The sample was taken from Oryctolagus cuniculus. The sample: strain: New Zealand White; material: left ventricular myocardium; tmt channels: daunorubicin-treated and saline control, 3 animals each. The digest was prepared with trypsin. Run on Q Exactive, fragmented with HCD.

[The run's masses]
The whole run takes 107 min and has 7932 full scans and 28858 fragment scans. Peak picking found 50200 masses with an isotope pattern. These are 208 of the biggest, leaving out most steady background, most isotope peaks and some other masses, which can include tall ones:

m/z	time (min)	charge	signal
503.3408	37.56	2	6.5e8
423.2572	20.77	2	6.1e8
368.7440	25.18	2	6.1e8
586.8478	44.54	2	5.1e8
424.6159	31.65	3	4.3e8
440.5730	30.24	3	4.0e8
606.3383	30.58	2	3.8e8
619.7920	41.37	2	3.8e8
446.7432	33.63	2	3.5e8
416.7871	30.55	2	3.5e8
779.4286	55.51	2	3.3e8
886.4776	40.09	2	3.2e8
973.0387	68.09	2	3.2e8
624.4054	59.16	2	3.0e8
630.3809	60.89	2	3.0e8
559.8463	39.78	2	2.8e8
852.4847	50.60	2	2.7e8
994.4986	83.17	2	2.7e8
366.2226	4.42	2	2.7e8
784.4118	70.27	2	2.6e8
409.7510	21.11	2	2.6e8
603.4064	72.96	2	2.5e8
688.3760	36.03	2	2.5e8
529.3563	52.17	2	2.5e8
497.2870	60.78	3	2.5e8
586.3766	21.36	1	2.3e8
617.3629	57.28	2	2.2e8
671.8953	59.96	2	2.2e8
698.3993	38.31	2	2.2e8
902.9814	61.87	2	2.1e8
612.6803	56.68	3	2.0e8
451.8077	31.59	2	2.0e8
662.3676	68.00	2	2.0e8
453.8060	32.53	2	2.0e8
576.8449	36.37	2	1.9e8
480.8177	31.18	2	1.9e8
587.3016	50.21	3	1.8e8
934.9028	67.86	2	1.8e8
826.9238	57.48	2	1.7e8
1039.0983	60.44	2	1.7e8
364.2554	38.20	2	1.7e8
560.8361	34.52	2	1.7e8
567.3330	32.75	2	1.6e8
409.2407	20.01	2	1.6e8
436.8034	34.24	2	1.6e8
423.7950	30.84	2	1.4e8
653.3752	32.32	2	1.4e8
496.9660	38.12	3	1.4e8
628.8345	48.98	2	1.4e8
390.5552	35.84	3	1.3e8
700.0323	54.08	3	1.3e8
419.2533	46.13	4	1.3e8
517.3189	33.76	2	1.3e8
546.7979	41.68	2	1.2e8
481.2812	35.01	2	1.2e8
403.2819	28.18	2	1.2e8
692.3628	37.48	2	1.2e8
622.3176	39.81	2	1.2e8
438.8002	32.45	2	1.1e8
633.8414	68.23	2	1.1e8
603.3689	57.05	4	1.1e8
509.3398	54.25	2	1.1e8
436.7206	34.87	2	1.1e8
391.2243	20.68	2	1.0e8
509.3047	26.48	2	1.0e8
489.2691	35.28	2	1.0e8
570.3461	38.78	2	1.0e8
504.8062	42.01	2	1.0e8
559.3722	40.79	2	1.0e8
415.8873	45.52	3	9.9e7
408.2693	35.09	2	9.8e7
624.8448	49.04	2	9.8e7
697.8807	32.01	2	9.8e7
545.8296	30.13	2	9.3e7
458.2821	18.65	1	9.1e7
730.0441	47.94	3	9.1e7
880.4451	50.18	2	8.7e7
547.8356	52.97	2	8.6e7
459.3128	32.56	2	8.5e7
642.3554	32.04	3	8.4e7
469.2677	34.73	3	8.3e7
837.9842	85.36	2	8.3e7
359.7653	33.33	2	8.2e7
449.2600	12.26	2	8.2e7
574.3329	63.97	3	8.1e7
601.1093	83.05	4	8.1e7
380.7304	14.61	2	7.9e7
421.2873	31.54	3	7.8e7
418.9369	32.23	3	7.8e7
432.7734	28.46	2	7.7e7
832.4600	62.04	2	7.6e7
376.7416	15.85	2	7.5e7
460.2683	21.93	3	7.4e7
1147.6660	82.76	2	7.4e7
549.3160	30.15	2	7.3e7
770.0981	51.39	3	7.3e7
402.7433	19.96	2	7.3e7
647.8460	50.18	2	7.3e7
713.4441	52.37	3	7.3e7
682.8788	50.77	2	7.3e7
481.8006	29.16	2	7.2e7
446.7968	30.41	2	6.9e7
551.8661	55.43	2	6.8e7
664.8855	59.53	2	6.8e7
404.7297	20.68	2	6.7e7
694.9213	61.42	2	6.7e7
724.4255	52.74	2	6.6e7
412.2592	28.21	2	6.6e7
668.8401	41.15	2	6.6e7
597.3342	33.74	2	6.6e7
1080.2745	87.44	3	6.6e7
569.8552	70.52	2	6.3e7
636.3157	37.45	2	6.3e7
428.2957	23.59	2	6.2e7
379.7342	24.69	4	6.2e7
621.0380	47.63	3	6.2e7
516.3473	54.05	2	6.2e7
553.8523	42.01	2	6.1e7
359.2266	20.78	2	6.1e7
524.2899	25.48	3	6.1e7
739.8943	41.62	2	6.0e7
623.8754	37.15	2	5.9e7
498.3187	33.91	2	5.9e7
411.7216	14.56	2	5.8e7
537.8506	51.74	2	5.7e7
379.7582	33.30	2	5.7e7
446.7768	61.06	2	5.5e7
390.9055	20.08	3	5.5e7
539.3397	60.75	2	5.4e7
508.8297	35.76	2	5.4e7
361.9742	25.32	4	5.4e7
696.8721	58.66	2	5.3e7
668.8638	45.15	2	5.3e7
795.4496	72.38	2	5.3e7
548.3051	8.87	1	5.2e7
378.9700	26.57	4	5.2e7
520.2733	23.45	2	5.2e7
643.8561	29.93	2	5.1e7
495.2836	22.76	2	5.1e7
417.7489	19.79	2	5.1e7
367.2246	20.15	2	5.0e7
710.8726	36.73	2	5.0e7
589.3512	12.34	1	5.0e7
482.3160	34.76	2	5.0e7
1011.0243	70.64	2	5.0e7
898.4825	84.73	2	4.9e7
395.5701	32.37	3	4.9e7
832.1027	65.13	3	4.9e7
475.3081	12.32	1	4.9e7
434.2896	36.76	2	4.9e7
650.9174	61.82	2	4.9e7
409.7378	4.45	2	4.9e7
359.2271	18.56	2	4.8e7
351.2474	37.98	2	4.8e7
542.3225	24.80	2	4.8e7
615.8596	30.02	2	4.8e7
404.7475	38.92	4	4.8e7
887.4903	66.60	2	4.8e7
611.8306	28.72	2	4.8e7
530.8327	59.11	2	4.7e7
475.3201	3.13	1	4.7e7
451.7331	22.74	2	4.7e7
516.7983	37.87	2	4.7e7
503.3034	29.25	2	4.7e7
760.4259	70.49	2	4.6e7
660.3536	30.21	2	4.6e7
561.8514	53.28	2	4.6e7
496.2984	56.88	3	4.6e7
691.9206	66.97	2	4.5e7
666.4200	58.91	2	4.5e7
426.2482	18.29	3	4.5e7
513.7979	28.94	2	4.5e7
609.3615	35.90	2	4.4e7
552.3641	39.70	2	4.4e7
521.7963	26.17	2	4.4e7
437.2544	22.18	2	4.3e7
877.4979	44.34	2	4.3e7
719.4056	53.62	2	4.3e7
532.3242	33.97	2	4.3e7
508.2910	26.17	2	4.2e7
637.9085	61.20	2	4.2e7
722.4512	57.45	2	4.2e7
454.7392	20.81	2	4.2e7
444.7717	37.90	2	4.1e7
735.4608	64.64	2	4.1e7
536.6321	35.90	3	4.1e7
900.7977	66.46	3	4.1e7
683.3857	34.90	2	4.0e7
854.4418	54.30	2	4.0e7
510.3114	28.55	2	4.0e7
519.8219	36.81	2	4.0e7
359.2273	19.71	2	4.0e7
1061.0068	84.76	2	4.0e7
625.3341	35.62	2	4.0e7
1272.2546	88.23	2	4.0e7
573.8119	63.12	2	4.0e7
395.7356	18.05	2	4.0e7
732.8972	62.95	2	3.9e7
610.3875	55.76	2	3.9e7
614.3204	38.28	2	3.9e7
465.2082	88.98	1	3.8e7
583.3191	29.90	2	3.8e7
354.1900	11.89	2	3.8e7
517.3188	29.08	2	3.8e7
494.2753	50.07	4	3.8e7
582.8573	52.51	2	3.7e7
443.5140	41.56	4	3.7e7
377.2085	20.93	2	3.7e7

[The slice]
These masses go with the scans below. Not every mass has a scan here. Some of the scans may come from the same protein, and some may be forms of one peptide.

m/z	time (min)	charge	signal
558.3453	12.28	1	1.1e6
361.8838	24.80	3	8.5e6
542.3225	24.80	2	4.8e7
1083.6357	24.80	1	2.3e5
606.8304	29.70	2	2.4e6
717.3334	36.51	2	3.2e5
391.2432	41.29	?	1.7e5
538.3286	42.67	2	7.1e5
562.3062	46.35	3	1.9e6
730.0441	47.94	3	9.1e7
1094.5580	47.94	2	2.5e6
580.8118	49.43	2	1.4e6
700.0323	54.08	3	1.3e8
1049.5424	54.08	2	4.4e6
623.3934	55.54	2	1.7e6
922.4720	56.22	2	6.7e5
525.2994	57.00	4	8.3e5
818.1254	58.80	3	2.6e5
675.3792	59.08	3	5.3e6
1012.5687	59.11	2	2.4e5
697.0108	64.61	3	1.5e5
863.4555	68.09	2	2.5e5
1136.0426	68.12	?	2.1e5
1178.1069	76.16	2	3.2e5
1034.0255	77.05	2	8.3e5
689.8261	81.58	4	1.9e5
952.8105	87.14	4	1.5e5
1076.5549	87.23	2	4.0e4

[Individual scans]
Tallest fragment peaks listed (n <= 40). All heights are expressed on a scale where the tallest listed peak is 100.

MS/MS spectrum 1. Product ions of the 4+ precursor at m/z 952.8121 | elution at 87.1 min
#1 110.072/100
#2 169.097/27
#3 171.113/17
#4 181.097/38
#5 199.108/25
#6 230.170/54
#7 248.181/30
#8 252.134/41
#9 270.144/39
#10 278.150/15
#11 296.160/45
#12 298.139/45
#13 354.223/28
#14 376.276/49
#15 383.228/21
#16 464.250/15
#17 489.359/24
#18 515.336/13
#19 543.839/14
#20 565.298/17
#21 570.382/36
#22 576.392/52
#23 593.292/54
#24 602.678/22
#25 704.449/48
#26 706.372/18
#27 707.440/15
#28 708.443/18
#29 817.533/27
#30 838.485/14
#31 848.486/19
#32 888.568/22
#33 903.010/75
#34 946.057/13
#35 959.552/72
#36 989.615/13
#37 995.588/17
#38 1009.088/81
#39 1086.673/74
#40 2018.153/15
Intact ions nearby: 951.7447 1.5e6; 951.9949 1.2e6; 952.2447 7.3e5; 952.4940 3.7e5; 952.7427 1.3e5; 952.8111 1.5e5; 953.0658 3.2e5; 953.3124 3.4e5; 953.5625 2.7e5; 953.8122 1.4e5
First choice: (tmt)-LATFWHYAK(tmt)VELVPPTPAEIPTAIQSLK(tmt) (confidence 99%)
From: ATP synthase F(0) complex subunit g, mitochondrial (ATP5MG, U3KM71)
Annotation: {"110.072": "imm H", "169.097": "internal PA", "171.113": "internal PT-CO", "181.097": "internal PT-H2O", "199.108": "internal PT", "230.170": "intact tag", "252.134": "internal TPA-H2O", "270.144": "internal TPA", "278.150": "internal PPT-H2O", "296.160": "internal PPT", "298.139": "internal PAE", "376.276": "y1", "383.228": "internal IPTA", "464.250": "internal PPTPA", "489.359": "y2", "515.336": "b3", "543.839": "y8^2", "576.392": "y3", "593.292": "internal PPTPAE", "704.449": "y4", "817.533": "y5", "838.485": "b10^2", "848.486": "b5", "888.568": "y6", "903.010": "b11^2", "946.057": "y16^2", "959.552": "b12^2", "989.615": "y7", "1009.088": "b13^2", "1086.673": "y8"}

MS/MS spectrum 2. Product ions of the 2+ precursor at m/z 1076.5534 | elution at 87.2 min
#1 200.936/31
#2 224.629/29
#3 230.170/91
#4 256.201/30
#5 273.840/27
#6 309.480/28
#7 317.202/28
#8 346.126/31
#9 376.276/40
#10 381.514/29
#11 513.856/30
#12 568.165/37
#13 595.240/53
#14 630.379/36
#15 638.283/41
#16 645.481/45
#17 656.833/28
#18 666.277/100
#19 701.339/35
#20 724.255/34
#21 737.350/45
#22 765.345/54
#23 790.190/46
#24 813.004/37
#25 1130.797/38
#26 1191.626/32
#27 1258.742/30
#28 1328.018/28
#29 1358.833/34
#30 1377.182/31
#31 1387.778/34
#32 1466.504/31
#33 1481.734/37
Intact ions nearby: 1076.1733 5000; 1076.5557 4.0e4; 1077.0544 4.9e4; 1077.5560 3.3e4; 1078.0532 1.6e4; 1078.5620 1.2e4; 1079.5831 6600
First choice: (tmt)-SC(mmts)EAVPVC(mmts)LPLDLDK(tmt) (confidence 90%)
From: Vitamin K-dependent protein S (PROS1, P98118)
Annotation: {"230.170": "intact tag", "317.202": "b1", "346.126": "internal PVC(mmts)", "376.276": "y1", "595.240": "b3", "638.283": "a4", "666.277": "b4", "737.350": "a5", "765.345": "b5", "1191.626": "y8"}

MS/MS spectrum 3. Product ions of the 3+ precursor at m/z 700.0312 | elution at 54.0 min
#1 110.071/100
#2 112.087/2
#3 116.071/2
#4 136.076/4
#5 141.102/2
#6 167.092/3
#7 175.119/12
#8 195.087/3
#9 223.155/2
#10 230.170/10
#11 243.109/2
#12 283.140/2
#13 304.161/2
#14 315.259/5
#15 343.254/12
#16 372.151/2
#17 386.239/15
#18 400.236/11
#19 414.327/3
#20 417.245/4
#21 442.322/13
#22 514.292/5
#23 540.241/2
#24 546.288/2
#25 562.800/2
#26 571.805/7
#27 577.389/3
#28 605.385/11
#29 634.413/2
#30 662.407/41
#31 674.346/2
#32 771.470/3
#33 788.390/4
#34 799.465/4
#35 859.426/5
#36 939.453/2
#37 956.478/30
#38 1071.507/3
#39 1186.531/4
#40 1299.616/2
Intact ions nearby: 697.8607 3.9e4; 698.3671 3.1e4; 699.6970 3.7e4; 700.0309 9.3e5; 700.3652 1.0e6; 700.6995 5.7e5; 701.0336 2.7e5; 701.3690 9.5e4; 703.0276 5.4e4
First choice: (tmt)-IVYGHLDDPANQEIER (confidence 99%)
From: Aconitate hydratase, mitochondrial (ACO2, G1TUX2)
Annotation: {"110.071": "imm H", "112.087": "imm R-NH3", "136.076": "imm Y", "167.092": "internal GH-CO", "175.119": "y1", "195.087": "internal GH", "230.170": "intact tag", "243.109": "internal NQ", "283.140": "internal PAN", "304.161": "y2", "315.259": "a1", "343.254": "b1", "372.151": "internal NQE", "400.236": "b5^2", "414.327": "a2", "417.245": "y3", "442.322": "b2", "514.292": "b7^2", "540.241": "internal PANQE", "546.288": "y4", "562.800": "b8-H2O^2", "571.805": "b8^2", "577.389": "a3", "605.385": "b3", "634.413": "a4", "662.407": "b4", "674.346": "y5", "771.470": "a5", "788.390": "y6", "799.465": "b5", "859.426": "y7", "939.453": "y8-NH3", "956.478": "y8", "1071.507": "y9", "1186.531": "y10", "1299.616": "y11"}

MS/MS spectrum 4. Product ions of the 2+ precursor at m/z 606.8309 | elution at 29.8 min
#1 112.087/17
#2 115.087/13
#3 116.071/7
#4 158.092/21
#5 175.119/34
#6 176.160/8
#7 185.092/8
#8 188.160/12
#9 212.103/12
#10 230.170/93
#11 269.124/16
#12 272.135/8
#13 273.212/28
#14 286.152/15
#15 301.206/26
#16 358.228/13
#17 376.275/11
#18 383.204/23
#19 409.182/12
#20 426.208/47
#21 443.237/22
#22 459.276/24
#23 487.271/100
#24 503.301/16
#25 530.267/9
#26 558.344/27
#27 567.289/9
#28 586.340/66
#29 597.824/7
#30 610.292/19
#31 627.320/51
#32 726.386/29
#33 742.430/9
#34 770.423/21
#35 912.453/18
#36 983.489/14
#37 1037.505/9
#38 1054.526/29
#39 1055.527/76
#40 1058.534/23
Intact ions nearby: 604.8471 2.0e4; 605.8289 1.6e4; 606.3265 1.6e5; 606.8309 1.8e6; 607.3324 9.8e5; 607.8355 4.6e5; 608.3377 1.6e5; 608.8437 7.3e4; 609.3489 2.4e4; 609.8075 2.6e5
First choice: (tmt)-AGEVPSPGGGR (confidence 99%)
From: Mitochondrial fission process protein 1 (MTFP1, G1T6J7)
Annotation: {"112.087": "imm R-NH3", "158.092": "y1-NH3", "175.119": "y1", "185.092": "internal PS", "212.103": "internal PGG", "230.170": "intact tag", "269.124": "internal PGGG", "272.135": "y3-NH3", "273.212": "a1", "301.206": "b1", "358.228": "b2", "426.208": "y5-NH3", "443.237": "y5", "459.276": "a3", "487.271": "b3", "530.267": "y6", "558.344": "a4", "586.340": "b4", "597.824": "precursor-H2O^2", "610.292": "y7-NH3", "627.320": "y7", "726.386": "y8", "742.430": "a6", "770.423": "b6", "912.453": "y10"}

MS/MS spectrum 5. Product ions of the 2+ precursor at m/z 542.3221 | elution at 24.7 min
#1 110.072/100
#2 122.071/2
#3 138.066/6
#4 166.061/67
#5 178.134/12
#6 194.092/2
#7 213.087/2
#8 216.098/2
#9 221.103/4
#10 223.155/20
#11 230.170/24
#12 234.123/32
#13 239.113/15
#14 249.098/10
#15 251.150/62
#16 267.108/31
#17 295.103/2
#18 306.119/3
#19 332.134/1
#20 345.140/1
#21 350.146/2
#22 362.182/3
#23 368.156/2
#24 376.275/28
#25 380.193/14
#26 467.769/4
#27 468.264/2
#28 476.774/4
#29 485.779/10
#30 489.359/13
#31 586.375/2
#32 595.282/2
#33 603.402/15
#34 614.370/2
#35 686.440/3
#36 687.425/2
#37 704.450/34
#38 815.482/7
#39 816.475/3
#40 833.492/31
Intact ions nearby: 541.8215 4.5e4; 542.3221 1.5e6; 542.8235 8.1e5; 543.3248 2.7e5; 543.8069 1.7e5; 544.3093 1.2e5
First choice: IHETNLK(tmt) (confidence 99%)
From: Aconitate hydratase, mitochondrial (ACO2, G1TUX2)
Annotation: {"110.072": "imm H", "216.098": "internal TN", "223.155": "a2", "230.170": "intact tag", "239.113": "internal HE-CO", "249.098": "internal HE-H2O", "251.150": "b2", "267.108": "internal HE", "345.140": "internal ETN", "350.146": "internal HET-H2O", "362.182": "b3-H2O", "368.156": "internal HET", "376.275": "y1", "380.193": "b3", "476.774": "y6-H2O^2", "485.779": "y6^2", "489.359": "y2", "586.375": "y3-NH3", "595.282": "b5", "603.402": "y3", "686.440": "y4-H2O", "687.425": "y4-NH3", "704.450": "y4", "815.482": "y5-H2O", "833.492": "y5"}

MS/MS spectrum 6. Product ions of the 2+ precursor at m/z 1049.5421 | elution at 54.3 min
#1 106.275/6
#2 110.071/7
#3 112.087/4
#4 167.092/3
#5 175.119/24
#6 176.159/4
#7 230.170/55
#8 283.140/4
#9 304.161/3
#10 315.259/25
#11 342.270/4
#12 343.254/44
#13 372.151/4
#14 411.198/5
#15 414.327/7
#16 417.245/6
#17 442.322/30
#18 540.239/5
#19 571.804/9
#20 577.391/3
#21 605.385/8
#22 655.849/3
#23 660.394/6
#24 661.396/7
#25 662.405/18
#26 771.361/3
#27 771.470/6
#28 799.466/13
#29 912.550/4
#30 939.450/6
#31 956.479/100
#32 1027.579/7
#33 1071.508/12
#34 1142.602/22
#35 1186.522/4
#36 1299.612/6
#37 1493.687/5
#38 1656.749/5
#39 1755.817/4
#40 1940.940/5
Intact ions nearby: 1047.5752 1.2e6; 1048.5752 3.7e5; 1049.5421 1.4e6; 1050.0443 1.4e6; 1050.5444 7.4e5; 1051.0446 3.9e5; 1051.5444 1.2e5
The same neutral mass as scan 3, at another charge and at about the same time. The peaks in common include scan 3's b8^2, y1, y2, y3, y8, y9, y10 and y11.
First choice: (tmt)-IVYGHLDDPANQEIER (confidence 99%)
From: Aconitate hydratase, mitochondrial (ACO2, G1TUX2)
Annotation: {"110.071": "imm H", "112.087": "imm R-NH3", "175.119": "y1", "230.170": "intact tag", "283.140": "internal PAN", "304.161": "y2", "315.259": "a1", "343.254": "b1", "372.151": "internal NQE", "411.198": "internal PANQ", "414.327": "a2", "417.245": "y3", "442.322": "b2", "540.239": "internal PANQE", "571.804": "b8^2", "577.391": "a3", "605.385": "b3", "655.849": "b10^2", "662.405": "b4", "771.361": "y6-NH3", "771.470": "a5", "799.466": "b5", "912.550": "b6", "939.450": "y8-NH3", "956.479": "y8", "1027.579": "b7", "1071.508": "y9", "1142.602": "b8", "1186.522": "y10", "1299.612": "y11", "1493.687": "y13", "1656.749": "y14", "1755.817": "y15"}

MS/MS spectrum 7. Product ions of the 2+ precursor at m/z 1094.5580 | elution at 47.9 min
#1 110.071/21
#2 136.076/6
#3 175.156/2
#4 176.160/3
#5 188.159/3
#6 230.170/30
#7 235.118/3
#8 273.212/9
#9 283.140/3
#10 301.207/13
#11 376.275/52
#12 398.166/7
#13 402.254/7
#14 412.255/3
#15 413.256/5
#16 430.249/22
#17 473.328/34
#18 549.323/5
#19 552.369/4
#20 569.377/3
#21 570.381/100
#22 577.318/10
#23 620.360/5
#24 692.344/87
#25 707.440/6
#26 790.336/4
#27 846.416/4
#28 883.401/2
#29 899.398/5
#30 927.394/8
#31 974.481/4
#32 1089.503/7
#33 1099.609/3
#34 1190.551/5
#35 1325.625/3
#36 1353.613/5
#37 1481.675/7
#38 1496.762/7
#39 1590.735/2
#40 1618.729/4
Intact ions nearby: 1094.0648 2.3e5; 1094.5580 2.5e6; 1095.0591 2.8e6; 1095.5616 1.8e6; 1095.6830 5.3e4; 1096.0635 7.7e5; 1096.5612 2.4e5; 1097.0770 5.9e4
First choice: (tmt)-AEFDPGQDTYQHPPK(tmt) (confidence 99%)
From: Aconitate hydratase, mitochondrial (ACO2, G1TUX2)
Annotation: {"110.071": "imm H", "136.076": "imm Y", "230.170": "intact tag", "235.118": "internal HP", "273.212": "a1", "283.140": "internal PGQ", "301.207": "b1", "376.275": "y1", "398.166": "internal DPGQ", "402.254": "a2", "430.249": "b2", "473.328": "y2", "549.323": "a3", "552.369": "y3-H2O", "570.381": "y3", "577.318": "b3", "692.344": "b4", "707.440": "y4", "846.416": "b6", "974.481": "b7", "1089.503": "b8", "1099.609": "y7", "1190.551": "b9", "1325.625": "a10", "1353.613": "b10", "1481.675": "b11", "1496.762": "y11", "1590.735": "a12", "1618.729": "b12"}

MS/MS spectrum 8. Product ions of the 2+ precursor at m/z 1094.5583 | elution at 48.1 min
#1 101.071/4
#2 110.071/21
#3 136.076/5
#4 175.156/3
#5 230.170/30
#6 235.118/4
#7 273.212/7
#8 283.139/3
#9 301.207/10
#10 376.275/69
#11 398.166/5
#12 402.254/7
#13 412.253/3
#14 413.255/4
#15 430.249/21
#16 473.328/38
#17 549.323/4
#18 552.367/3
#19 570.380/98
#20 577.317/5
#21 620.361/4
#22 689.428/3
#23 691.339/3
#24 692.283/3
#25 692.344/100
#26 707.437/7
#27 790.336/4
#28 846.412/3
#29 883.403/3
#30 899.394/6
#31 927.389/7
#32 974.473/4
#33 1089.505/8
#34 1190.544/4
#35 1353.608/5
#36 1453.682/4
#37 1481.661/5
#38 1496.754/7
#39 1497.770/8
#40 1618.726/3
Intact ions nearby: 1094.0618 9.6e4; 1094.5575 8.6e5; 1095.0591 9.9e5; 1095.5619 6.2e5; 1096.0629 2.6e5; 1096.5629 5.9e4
The same precursor as scan 7 and at about the same time. Recurring here: that scan's b10, b11, b12, y1, y2, y3, y4 and y11.
First choice: (tmt)-AEFDPGQDTYQHPPK(tmt) (confidence 99%)
From: Aconitate hydratase, mitochondrial (ACO2, G1TUX2)
Annotation: {"101.071": "imm Q", "110.071": "imm H", "136.076": "imm Y", "230.170": "intact tag", "235.118": "internal HP", "273.212": "a1", "283.139": "internal PGQ", "301.207": "b1", "376.275": "y1", "398.166": "internal DPGQ", "402.254": "a2", "430.249": "b2", "473.328": "y2", "549.323": "a3", "552.367": "y3-H2O", "570.380": "y3", "577.317": "b3", "689.428": "y4-H2O", "692.344": "b4", "707.437": "y4", "846.412": "b6", "974.473": "b7", "1089.505": "b8", "1190.544": "b9", "1353.608": "b10", "1453.682": "a11", "1481.661": "b11", "1496.754": "y11", "1497.770": "y11 13C", "1618.726": "b12"}

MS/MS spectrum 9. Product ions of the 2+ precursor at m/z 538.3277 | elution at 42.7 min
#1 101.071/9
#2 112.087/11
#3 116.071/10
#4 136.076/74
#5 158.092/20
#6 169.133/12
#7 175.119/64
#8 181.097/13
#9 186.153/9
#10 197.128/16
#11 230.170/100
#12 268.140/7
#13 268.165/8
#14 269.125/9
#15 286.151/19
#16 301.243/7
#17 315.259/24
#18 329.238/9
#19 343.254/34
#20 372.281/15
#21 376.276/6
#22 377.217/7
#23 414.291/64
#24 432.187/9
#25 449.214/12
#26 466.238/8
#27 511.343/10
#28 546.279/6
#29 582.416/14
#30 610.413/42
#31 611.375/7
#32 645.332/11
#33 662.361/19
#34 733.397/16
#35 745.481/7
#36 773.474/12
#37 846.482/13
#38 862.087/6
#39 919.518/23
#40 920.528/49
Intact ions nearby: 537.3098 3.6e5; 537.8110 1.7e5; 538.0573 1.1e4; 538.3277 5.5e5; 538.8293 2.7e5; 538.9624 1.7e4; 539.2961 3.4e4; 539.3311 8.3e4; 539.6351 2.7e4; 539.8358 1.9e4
First choice: (tmt)-LAPVYQR (confidence 98%)
From: Transforming growth factor-beta-induced protein ig-h3 (TGFBI, G1TKC9)
Annotation: {"101.071": "imm Q", "112.087": "imm R-NH3", "136.076": "imm Y", "158.092": "y1-NH3", "169.133": "internal PV-CO", "175.119": "y1", "197.128": "internal PV", "230.170": "intact tag", "268.165": "internal APV", "286.151": "y2-NH3", "315.259": "a1", "343.254": "b1", "414.291": "b2", "449.214": "y3-NH3", "466.238": "y3", "511.343": "b3", "582.416": "a4", "610.413": "b4", "645.332": "y5-NH3", "662.361": "y5", "733.397": "y6", "745.481": "a5", "773.474": "b5"}

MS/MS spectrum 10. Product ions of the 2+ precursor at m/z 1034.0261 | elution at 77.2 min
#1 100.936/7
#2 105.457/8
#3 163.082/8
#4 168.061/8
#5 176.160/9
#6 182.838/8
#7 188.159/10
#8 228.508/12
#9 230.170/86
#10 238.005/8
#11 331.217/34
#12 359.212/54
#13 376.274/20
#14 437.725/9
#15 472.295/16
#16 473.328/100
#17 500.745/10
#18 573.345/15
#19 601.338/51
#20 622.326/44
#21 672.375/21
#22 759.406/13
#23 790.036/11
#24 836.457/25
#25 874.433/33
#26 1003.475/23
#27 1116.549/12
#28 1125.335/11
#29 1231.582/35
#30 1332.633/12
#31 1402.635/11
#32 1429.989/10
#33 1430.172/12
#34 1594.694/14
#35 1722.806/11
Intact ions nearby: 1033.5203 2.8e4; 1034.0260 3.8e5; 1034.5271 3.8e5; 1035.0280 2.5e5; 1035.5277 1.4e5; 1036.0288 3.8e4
First choice: (tmt)-ELEASDELDTIC(mmts)PK(tmt) (confidence 99%)
From: Glutaredoxin 3 (GLRX3, A0A5F9D9R3)
Annotation: {"230.170": "intact tag", "331.217": "a1", "359.212": "b1", "376.274": "y1", "472.295": "b2", "473.328": "y2", "573.345": "a3", "601.338": "b3", "622.326": "y3", "672.375": "b4", "759.406": "b5", "836.457": "y5", "874.433": "b6", "1003.475": "b7", "1116.549": "b8", "1231.582": "b9", "1332.633": "b10"}

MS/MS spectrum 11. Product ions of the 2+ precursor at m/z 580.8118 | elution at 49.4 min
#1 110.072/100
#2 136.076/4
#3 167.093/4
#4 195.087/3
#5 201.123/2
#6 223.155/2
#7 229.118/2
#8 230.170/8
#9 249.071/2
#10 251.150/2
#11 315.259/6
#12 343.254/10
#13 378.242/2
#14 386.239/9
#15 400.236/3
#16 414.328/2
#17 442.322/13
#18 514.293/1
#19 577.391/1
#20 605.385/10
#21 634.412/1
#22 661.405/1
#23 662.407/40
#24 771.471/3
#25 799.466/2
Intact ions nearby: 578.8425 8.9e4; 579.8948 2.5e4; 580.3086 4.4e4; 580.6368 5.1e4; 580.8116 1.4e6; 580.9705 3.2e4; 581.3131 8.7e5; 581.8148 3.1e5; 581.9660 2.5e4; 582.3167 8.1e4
Relative to scan 6, this peptide measures about 937.46 Da lighter. Shared peaks include that scan's b1, b2, b3, b4 and b5.
First choice: (tmt)-IVYGHLDD (confidence 99%)
From: Aconitate hydratase, mitochondrial (ACO2, G1TUX2)
Annotation: {"110.072": "imm H", "136.076": "imm Y", "167.093": "internal GH-CO", "195.087": "internal GH", "201.123": "internal LD-CO", "223.155": "internal HL-CO", "229.118": "internal LD", "230.170": "intact tag", "249.071": "y2", "251.150": "internal HL", "315.259": "a1", "343.254": "b1", "400.236": "b5^2", "414.328": "a2", "442.322": "b2", "514.293": "b7^2", "577.391": "a3", "605.385": "b3", "634.412": "a4", "662.407": "b4", "771.471": "a5", "799.466": "b5"}

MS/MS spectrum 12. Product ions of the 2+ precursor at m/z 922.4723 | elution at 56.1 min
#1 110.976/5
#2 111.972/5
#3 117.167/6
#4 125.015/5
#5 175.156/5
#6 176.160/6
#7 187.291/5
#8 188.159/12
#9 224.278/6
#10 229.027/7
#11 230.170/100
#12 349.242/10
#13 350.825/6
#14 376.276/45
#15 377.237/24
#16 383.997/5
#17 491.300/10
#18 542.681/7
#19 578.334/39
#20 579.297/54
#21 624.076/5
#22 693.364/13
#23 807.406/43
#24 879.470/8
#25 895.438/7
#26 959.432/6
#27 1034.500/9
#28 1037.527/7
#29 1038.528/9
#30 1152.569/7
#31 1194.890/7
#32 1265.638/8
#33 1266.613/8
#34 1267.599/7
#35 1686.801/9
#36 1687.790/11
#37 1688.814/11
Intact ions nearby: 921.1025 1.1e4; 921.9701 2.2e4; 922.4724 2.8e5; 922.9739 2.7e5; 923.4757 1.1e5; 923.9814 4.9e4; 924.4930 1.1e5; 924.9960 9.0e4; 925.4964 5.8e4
First choice: (tmt)-FSDLDSASVDSDK(tmt) (confidence 99%)
From: Emerin (EMD, B7NZQ0)
Annotation: {"230.170": "intact tag", "349.242": "a1", "376.276": "y1", "377.237": "b1", "491.300": "y2", "578.334": "y3", "579.297": "b3", "693.364": "y4", "807.406": "b5", "879.470": "y6", "1034.500": "b8-H2O", "1037.527": "y8", "1038.528": "y8 13C", "1152.569": "y9", "1265.638": "y10", "1266.613": "b10"}

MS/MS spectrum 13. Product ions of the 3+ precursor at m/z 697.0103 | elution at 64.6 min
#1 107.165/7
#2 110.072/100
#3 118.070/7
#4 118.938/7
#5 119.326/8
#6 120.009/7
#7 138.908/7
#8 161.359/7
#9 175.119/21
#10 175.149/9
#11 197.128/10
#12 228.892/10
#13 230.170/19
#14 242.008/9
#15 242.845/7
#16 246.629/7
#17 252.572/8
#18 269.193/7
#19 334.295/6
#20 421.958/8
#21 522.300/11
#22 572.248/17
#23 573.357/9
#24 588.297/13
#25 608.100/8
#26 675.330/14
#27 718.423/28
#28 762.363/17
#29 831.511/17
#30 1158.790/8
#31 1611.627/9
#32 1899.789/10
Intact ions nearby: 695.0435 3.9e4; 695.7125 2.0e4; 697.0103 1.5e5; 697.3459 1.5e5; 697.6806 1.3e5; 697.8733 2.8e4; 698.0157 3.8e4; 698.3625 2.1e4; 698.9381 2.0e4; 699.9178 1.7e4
First choice: (tmt)-GWDSSHEDDLPVYLAR (confidence 99%)
From: Dihydropyrimidinase like 3 (DPYSL3, A0A5F9DCV7)
Annotation: {"110.072": "imm H", "175.119": "y1", "197.128": "internal PV", "230.170": "intact tag", "522.300": "y4", "572.248": "b8^2", "588.297": "b3", "675.330": "b4", "718.423": "y6", "762.363": "b5", "831.511": "y7"}

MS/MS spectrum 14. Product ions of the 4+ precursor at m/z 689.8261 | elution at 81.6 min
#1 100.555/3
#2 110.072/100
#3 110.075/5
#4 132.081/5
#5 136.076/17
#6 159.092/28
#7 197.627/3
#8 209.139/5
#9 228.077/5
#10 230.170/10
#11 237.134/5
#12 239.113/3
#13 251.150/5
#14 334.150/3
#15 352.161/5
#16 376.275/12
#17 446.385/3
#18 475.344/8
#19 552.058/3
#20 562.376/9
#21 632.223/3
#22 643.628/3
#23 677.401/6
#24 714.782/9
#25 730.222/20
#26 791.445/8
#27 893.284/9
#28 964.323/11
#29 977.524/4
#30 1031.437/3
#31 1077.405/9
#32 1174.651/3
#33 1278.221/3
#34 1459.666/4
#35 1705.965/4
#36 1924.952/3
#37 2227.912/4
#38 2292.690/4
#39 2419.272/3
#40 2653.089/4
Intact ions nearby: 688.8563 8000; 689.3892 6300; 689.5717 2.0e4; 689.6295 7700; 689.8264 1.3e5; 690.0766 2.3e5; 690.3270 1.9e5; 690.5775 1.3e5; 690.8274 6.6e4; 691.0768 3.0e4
First choice: (tmt)-SC(mmts)C(mmts)DYALHVDITHWNDSVK(tmt) (confidence 99%)
From: Dihydropyrimidinase like 3 (DPYSL3, A0A5F9DCV7)
Annotation: {"110.072": "imm H", "136.076": "imm Y", "159.092": "imm W", "209.139": "internal HV-CO", "230.170": "intact tag", "237.134": "internal HV", "239.113": "internal TH", "251.150": "internal LH", "352.161": "internal HVD", "376.275": "y1", "475.344": "y2", "562.376": "y3", "677.401": "y4", "714.782": "b10^2", "730.222": "b4", "791.445": "y5", "893.284": "b5", "964.323": "b6", "977.524": "y6", "1031.437": "b15-H2O^2", "1077.405": "b7"}

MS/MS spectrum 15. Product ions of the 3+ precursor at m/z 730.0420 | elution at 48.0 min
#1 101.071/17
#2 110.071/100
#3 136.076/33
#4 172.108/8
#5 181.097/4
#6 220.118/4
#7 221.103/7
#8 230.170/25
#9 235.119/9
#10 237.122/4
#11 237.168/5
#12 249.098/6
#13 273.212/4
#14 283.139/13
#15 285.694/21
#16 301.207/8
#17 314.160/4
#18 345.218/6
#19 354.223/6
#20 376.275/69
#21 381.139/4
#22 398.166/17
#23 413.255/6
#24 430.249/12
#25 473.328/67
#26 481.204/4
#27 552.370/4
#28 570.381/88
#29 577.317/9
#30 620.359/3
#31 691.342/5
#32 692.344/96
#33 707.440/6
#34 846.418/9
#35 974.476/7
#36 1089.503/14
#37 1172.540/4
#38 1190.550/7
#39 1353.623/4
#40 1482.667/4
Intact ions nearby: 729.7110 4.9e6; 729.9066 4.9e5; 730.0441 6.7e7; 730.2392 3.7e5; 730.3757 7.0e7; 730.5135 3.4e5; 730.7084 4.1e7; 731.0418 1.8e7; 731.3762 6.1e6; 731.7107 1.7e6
The same neutral mass as scan 8, in a different charge state and at about the same time. Recurring here: scan 8's b7, b8, b9, b10, y1, y2, y3 and y4.
First choice: (tmt)-AEFDPGQDTYQHPPK(tmt) (confidence 99%)
From: Aconitate hydratase, mitochondrial (ACO2, G1TUX2)
Annotation: {"101.071": "imm Q", "110.071": "imm H", "136.076": "imm Y", "230.170": "intact tag", "235.119": "internal HP", "237.168": "y2^2", "273.212": "a1", "283.139": "internal PGQ", "285.694": "y3^2", "301.207": "b1", "354.223": "y4^2", "376.275": "y1", "398.166": "internal DPGQ", "430.249": "b2", "473.328": "y2", "552.370": "y3-H2O", "570.381": "y3", "577.317": "b3", "692.344": "b4", "707.440": "y4", "846.418": "b6", "974.476": "b7", "1089.503": "b8", "1172.540": "b9-H2O", "1190.550": "b9", "1353.623": "b10"}

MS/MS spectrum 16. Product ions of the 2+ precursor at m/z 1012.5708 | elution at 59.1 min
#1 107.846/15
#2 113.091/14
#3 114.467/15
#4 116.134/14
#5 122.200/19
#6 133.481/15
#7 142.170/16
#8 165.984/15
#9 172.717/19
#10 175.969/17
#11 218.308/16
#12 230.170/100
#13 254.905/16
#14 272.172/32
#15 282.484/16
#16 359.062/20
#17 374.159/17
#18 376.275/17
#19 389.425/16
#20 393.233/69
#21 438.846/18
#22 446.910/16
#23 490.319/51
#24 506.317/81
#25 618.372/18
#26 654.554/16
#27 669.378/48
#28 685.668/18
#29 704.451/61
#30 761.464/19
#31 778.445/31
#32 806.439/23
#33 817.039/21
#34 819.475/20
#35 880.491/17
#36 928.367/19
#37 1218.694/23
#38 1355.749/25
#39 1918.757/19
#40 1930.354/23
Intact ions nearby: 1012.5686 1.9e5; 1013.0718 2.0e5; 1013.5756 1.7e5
First choice: (tmt)-YLYHGQTLDTLGGK(tmt) (confidence 99%)
From: Transforming growth factor-beta-induced protein ig-h3 (TGFBI, G1TKC9)
Annotation: {"230.170": "intact tag", "376.275": "y1", "393.233": "b1", "490.319": "y3", "506.317": "b2", "669.378": "b3", "704.451": "y5", "778.445": "a4", "806.439": "b4", "819.475": "y6", "1218.694": "y10", "1355.749": "y11"}

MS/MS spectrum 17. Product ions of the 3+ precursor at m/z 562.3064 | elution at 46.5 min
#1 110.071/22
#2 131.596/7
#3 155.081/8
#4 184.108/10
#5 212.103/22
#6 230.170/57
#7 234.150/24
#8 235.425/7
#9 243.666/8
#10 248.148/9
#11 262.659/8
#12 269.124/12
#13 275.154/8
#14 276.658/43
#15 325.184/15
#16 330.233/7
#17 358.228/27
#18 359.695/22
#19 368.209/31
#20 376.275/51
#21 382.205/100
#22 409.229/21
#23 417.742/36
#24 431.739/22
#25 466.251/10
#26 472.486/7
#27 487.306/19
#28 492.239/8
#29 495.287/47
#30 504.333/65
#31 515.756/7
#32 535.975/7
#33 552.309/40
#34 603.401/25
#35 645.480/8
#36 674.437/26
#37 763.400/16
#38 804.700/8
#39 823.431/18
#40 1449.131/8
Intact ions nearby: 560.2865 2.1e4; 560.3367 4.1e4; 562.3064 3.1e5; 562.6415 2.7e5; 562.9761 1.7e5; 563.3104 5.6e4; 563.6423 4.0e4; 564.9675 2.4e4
First choice: (tmt)-QHGPNVC(mmts)AVQK(tmt) (confidence 99%)
From: Transforming growth factor-beta-induced protein ig-h3 (TGFBI, G1TKC9)
Annotation: {"110.071": "imm H", "155.081": "internal GP", "184.108": "internal PN-CO", "212.103": "internal PN", "230.170": "intact tag", "248.148": "b2^2", "269.124": "internal GPN", "276.658": "b3^2", "325.184": "b4^2", "330.233": "a1", "358.228": "b1", "376.275": "y1", "382.205": "b5^2", "431.739": "b6^2", "487.306": "y2-NH3", "495.287": "b2", "504.333": "y2", "552.309": "b3", "603.401": "y3", "674.437": "y4", "763.400": "b5", "823.431": "y5"}

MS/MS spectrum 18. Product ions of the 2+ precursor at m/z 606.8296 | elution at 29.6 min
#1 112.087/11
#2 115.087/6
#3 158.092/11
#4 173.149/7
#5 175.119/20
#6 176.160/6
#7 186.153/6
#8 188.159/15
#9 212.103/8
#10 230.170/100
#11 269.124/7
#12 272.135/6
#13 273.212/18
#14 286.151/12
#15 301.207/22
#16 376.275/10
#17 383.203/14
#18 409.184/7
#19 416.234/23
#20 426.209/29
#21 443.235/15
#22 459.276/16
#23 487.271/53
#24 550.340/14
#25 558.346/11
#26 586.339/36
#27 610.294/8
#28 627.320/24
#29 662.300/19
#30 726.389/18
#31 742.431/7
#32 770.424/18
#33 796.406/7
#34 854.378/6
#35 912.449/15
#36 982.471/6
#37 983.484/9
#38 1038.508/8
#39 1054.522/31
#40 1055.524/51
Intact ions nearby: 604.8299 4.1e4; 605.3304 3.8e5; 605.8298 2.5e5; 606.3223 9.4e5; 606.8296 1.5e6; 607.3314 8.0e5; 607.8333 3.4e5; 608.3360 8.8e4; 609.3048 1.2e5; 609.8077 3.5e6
The same precursor as scan 4 and at about the same time. Recurring here: that scan's b3, b4, b6, y1, y5, y7, y8 and y10.
First choice: (tmt)-AGEVPSPGGGR (confidence 99%)
From: Mitochondrial fission process protein 1 (MTFP1, G1T6J7)
Annotation: {"112.087": "imm R-NH3", "158.092": "y1-NH3", "175.119": "y1", "212.103": "internal PGG", "230.170": "intact tag", "269.124": "internal PGGG", "272.135": "y3-NH3", "273.212": "a1", "301.207": "b1", "426.209": "y5-NH3", "443.235": "y5", "459.276": "a3", "487.271": "b3", "558.346": "a4", "586.339": "b4", "610.294": "y7-NH3", "627.320": "y7", "726.389": "y8", "742.431": "a6", "770.424": "b6", "912.449": "y10"}

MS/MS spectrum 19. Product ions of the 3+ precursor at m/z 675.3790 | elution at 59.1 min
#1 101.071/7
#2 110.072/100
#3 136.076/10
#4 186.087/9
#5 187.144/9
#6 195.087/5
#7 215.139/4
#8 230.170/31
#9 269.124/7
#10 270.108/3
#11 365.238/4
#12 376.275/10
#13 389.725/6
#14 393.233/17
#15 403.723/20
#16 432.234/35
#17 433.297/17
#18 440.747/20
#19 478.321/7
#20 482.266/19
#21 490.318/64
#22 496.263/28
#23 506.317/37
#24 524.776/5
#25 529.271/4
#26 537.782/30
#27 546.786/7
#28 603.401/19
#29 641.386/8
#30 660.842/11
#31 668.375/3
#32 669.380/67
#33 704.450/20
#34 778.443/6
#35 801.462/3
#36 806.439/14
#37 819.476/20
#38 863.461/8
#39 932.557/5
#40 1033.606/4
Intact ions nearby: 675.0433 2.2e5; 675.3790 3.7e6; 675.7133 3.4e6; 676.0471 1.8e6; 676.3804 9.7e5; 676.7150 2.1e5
The same neutral mass as scan 16, at another charge and at about the same time. The peaks in common include scan 16's b1, b2, b3, b4, y1, y3, y5 and y6.
First choice: (tmt)-YLYHGQTLDTLGGK(tmt) (confidence 99%)
From: Transforming growth factor-beta-induced protein ig-h3 (TGFBI, G1TKC9)
Annotation: {"101.071": "imm Q", "110.072": "imm H", "136.076": "imm Y", "186.087": "internal GQ", "187.144": "internal TL-CO", "195.087": "internal HG", "215.139": "internal TL", "230.170": "intact tag", "365.238": "a1", "376.275": "y1", "393.233": "b1", "403.723": "b4^2", "432.234": "b5^2", "433.297": "y2", "478.321": "a2", "490.318": "y3", "496.263": "b6^2", "506.317": "b2", "537.782": "b7-H2O^2", "546.786": "b7^2", "603.401": "y4", "641.386": "a3", "660.842": "b9^2", "669.380": "b3", "704.450": "y5", "778.443": "a4", "801.462": "y6-H2O", "806.439": "b4", "819.476": "y6", "863.461": "b5", "932.557": "y7", "1033.606": "y8"}

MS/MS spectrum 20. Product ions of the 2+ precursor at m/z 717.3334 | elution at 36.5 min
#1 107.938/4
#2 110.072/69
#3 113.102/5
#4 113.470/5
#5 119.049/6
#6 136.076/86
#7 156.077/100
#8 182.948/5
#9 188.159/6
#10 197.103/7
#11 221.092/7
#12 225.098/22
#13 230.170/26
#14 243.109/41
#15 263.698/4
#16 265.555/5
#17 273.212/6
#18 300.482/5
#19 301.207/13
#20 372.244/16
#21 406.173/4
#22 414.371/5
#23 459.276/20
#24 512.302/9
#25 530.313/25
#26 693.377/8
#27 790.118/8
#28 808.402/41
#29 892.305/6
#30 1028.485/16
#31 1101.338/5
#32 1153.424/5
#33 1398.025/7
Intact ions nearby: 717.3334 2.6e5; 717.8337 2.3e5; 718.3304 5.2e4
First choice: (tmt)-AASAYDYGYSH (confidence 99%)
From: Myomesin-1 (MYOM1, G1SVG3)
Annotation: {"110.072": "imm H", "136.076": "imm Y", "156.077": "y1", "221.092": "internal YG", "225.098": "y2-H2O", "230.170": "intact tag", "243.109": "y2", "273.212": "a1", "301.207": "b1", "372.244": "b2", "406.173": "y3", "459.276": "b3", "512.302": "b4-H2O", "530.313": "b4", "693.377": "b5", "808.402": "b6", "1028.485": "b8"}

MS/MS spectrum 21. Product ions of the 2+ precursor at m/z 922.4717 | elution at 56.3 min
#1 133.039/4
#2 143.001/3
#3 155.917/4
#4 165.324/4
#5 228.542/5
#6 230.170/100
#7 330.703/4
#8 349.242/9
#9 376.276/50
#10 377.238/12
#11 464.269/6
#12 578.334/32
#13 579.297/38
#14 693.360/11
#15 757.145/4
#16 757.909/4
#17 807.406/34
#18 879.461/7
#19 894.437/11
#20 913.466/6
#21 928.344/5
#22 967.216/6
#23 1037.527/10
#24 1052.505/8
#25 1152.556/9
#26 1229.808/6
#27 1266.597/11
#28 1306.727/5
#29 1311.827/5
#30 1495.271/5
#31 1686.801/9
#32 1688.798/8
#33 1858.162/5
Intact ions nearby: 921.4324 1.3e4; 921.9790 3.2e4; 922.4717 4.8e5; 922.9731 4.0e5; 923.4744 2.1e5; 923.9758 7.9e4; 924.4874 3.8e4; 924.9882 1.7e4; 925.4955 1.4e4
Same precursor as scan 12 and at about the same time. Shared peaks include that scan's b5, b10, y1, y3, y4, y6, y8 and y9.
First choice: (tmt)-FSDLDSASVDSDK(tmt) (confidence 99%)
From: Emerin (EMD, B7NZQ0)
Annotation: {"230.170": "intact tag", "349.242": "a1", "376.276": "y1", "377.238": "b1", "464.269": "b2", "578.334": "y3", "579.297": "b3", "693.360": "y4", "807.406": "b5", "879.461": "y6", "894.437": "b6", "913.466": "precursor-H2O^2", "1037.527": "y8", "1052.505": "b8", "1152.556": "y9", "1266.597": "b10"}

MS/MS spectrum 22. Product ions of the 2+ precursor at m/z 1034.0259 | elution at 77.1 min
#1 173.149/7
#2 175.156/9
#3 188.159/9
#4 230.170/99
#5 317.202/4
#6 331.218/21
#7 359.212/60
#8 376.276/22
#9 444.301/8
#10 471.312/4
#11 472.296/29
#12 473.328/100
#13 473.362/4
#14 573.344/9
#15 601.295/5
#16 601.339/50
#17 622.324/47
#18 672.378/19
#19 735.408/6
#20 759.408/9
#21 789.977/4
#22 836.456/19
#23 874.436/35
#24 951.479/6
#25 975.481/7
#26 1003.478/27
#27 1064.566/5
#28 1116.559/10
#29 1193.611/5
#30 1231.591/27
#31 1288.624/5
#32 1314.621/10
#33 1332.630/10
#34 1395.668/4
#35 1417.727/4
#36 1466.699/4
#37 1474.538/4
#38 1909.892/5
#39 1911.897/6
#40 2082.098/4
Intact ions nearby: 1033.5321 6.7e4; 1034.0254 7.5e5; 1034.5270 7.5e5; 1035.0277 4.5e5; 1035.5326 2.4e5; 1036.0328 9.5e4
The same precursor as scan 10 and at about the same time. Recurring here: that scan's b7, b8, b9, b10, y1, y2, y3 and y5.
First choice: (tmt)-ELEASDELDTIC(mmts)PK(tmt) (confidence 99%)
From: Glutaredoxin 3 (GLRX3, A0A5F9D9R3)
Annotation: {"230.170": "intact tag", "331.218": "a1", "359.212": "b1", "376.276": "y1", "444.301": "a2", "472.296": "b2", "473.328": "y2", "573.344": "a3", "601.339": "b3", "622.324": "y3", "672.378": "b4", "735.408": "y4", "759.408": "b5", "836.456": "y5", "874.436": "b6", "951.479": "y6", "975.481": "a7", "1003.478": "b7", "1064.566": "y7", "1116.559": "b8", "1193.611": "y8", "1231.591": "b9", "1314.621": "b10-H2O", "1332.630": "b10", "1395.668": "y10", "1466.699": "y11"}

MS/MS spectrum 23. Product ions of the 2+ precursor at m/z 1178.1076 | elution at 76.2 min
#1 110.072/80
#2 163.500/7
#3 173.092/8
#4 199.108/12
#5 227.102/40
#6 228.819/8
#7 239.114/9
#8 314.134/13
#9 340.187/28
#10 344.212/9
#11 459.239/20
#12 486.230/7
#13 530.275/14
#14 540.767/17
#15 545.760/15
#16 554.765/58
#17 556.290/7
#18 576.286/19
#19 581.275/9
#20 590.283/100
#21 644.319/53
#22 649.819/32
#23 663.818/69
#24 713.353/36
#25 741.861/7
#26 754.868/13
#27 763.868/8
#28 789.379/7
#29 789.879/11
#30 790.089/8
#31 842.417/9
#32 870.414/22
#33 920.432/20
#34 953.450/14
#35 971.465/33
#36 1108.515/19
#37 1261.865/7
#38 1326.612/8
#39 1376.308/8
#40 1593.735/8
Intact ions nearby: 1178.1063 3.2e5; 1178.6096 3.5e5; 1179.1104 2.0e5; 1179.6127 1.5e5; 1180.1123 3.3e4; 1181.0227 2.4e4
First choice: (tmt)-NDANPETHAFVTSPEIVTAL (confidence 99%)
From: Aconitate hydratase, mitochondrial (ACO2, G1TUX2)
Annotation: {"110.072": "imm H", "173.092": "internal TA", "199.108": "internal PE-CO", "227.102": "internal PE", "239.114": "internal TH", "314.134": "internal SPE", "340.187": "internal PEI", "344.212": "b1", "459.239": "b2", "530.275": "b3", "644.319": "b4", "663.818": "b10^2", "713.353": "b11^2", "754.868": "b12-H2O^2", "763.868": "b12^2", "842.417": "a6", "870.414": "b6", "920.432": "b15^2", "953.450": "b7-H2O", "971.465": "b7", "1108.515": "b8", "1326.612": "b10"}

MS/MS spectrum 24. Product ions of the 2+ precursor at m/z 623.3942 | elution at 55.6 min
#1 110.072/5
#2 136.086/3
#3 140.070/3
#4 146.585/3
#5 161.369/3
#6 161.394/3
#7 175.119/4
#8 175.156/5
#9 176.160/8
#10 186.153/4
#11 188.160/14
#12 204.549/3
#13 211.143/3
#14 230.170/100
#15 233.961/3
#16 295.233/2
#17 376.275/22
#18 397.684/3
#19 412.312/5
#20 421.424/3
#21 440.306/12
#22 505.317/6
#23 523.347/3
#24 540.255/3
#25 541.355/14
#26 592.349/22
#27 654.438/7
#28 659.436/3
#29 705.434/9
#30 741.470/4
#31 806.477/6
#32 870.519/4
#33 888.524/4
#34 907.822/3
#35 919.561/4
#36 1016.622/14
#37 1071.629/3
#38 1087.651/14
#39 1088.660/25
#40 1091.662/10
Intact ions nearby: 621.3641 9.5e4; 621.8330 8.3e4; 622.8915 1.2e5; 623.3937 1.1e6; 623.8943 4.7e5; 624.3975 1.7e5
First choice: (tmt)-PLTLSEK(tmt) (confidence 99%)
From: Aconitate hydratase, mitochondrial (ACO2, G1TUX2)
Annotation: {"230.170": "intact tag", "376.275": "y1", "412.312": "a2", "440.306": "b2", "505.317": "y2", "523.347": "b3-H2O", "541.355": "b3", "592.349": "y3", "654.438": "b4", "705.434": "y4", "741.470": "b5", "806.477": "y5", "870.519": "b6", "919.561": "y6"}

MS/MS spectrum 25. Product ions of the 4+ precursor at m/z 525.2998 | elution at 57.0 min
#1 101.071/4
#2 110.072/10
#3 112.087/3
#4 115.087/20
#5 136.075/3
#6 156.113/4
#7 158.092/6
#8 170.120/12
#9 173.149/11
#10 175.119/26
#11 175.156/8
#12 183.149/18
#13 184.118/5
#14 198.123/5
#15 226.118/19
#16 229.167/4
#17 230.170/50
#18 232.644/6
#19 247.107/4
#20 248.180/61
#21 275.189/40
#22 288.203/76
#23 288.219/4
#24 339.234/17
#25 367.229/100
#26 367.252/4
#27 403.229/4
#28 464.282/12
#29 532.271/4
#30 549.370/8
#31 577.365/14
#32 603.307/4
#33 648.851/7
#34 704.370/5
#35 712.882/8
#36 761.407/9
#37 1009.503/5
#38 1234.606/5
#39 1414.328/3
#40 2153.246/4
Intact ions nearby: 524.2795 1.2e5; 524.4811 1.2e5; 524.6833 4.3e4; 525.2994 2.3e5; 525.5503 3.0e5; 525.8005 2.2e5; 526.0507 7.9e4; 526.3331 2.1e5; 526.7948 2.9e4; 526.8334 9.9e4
First choice: (tmt)-HPIDRSVDFLLNSSLR (confidence 35%)
From: Mitochondrial fission process protein 1 (MTFP1, G1T6J7), if the peptide is right
Annotation: {"110.072": "imm H", "112.087": "imm R-NH3", "158.092": "y1-NH3", "175.119": "y1", "184.118": "b1^2", "230.170": "intact tag", "232.644": "b2^2", "288.203": "y2", "339.234": "a1", "367.229": "b1", "464.282": "b2", "549.370": "a3", "577.365": "b3", "648.851": "b9^2", "761.407": "y13^2"}

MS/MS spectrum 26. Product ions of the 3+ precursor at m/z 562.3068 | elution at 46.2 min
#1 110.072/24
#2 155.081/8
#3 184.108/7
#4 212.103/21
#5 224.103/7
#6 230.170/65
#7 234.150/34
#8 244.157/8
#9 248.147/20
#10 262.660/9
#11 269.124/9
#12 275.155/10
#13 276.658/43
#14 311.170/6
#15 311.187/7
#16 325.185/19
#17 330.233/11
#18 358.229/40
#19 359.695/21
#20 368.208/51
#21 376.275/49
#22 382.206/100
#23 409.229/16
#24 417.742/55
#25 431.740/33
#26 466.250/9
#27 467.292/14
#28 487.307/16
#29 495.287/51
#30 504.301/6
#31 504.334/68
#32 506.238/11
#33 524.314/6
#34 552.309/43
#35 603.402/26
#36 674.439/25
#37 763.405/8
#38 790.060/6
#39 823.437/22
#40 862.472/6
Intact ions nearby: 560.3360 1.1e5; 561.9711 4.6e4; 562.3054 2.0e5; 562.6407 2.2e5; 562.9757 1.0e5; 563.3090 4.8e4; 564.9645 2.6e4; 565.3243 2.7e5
Same precursor as scan 17 and at about the same time. Recurring here: that scan's b5, b5^2, b6^2, y1, y2, y3, y4 and y5.
First choice: (tmt)-QHGPNVC(mmts)AVQK(tmt) (confidence 99%)
From: Transforming growth factor-beta-induced protein ig-h3 (TGFBI, G1TKC9)
Annotation: {"110.072": "imm H", "155.081": "internal GP", "184.108": "internal PN-CO", "212.103": "internal PN", "230.170": "intact tag", "244.157": "y2-NH3^2", "248.147": "b2^2", "269.124": "internal GPN", "276.658": "b3^2", "311.170": "internal PNV", "325.185": "b4^2", "330.233": "a1", "358.229": "b1", "376.275": "y1", "382.206": "b5^2", "431.740": "b6^2", "467.292": "a2", "487.307": "y2-NH3", "495.287": "b2", "504.334": "y2", "506.238": "b7^2", "524.314": "a3", "552.309": "b3", "603.402": "y3", "674.439": "y4", "763.405": "b5", "823.437": "y5", "862.472": "b6"}

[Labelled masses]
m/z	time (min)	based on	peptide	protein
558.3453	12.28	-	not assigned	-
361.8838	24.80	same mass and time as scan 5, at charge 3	IHETNLK(tmt)	ACO2
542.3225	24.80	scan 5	IHETNLK(tmt)	ACO2
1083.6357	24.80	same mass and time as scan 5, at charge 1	IHETNLK(tmt)	ACO2
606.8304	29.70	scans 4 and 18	(tmt)-AGEVPSPGGGR	MTFP1
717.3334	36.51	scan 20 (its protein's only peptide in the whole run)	(tmt)-AASAYDYGYSH	MYOM1 (rests on one peptide)
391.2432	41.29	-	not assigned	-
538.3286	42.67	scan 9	(tmt)-LAPVYQR	TGFBI
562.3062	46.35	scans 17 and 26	(tmt)-QHGPNVC(mmts)AVQK(tmt)	TGFBI
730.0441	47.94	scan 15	(tmt)-AEFDPGQDTYQHPPK(tmt)	ACO2
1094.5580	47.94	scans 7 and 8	(tmt)-AEFDPGQDTYQHPPK(tmt)	ACO2
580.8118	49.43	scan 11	(tmt)-IVYGHLDD	ACO2
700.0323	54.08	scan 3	(tmt)-IVYGHLDDPANQEIER	ACO2
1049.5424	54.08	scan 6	(tmt)-IVYGHLDDPANQEIER	ACO2
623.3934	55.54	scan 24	(tmt)-PLTLSEK(tmt)	ACO2
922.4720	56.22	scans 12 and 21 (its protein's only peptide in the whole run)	(tmt)-FSDLDSASVDSDK(tmt)	EMD (rests on one peptide)
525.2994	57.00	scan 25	(tmt)-HPIDRSVDFLLNSSLR (only a guess)	MTFP1, if the peptide is right
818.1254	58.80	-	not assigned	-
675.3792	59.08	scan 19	(tmt)-YLYHGQTLDTLGGK(tmt)	TGFBI
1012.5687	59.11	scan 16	(tmt)-YLYHGQTLDTLGGK(tmt)	TGFBI
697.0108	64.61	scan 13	(tmt)-GWDSSHEDDLPVYLAR	DPYSL3
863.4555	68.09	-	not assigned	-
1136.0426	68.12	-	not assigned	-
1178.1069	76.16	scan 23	(tmt)-NDANPETHAFVTSPEIVTAL	ACO2
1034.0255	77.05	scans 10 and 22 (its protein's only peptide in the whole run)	(tmt)-ELEASDELDTIC(mmts)PK(tmt)	GLRX3 (rests on one peptide)
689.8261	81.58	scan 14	(tmt)-SC(mmts)C(mmts)DYALHVDITHWNDSVK(tmt)	DPYSL3
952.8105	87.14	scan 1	(tmt)-LATFWHYAK(tmt)VELVPPTPAEIPTAIQSLK(tmt)	ATP5MG
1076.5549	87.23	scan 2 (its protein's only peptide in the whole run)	(tmt)-SC(mmts)EAVPVC(mmts)LPLDLDK(tmt)	PROS1 (rests on one peptide)

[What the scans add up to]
- Scans 3, 5, 6, 7, 8, 11, 15, 23 and 24: 6 peptides of Aconitate hydratase, mitochondrial (ACO2, G1TUX2). These scans cover residues 80-102, 498-517, 553-567 and 712-718 of its 798 residues.
- Scans 9, 16, 17, 19 and 26: 3 peptides of Transforming growth factor-beta-induced protein ig-h3 (TGFBI, G1TKC9). These scans cover residues 43-53, 448-461 and 670-676 of its 683 residues.
- Scans 13 and 14: 2 peptides of Dihydropyrimidinase like 3 (DPYSL3, A0A5F9DCV7). These scans cover residues 7-22 and 245-263 of its 690 residues.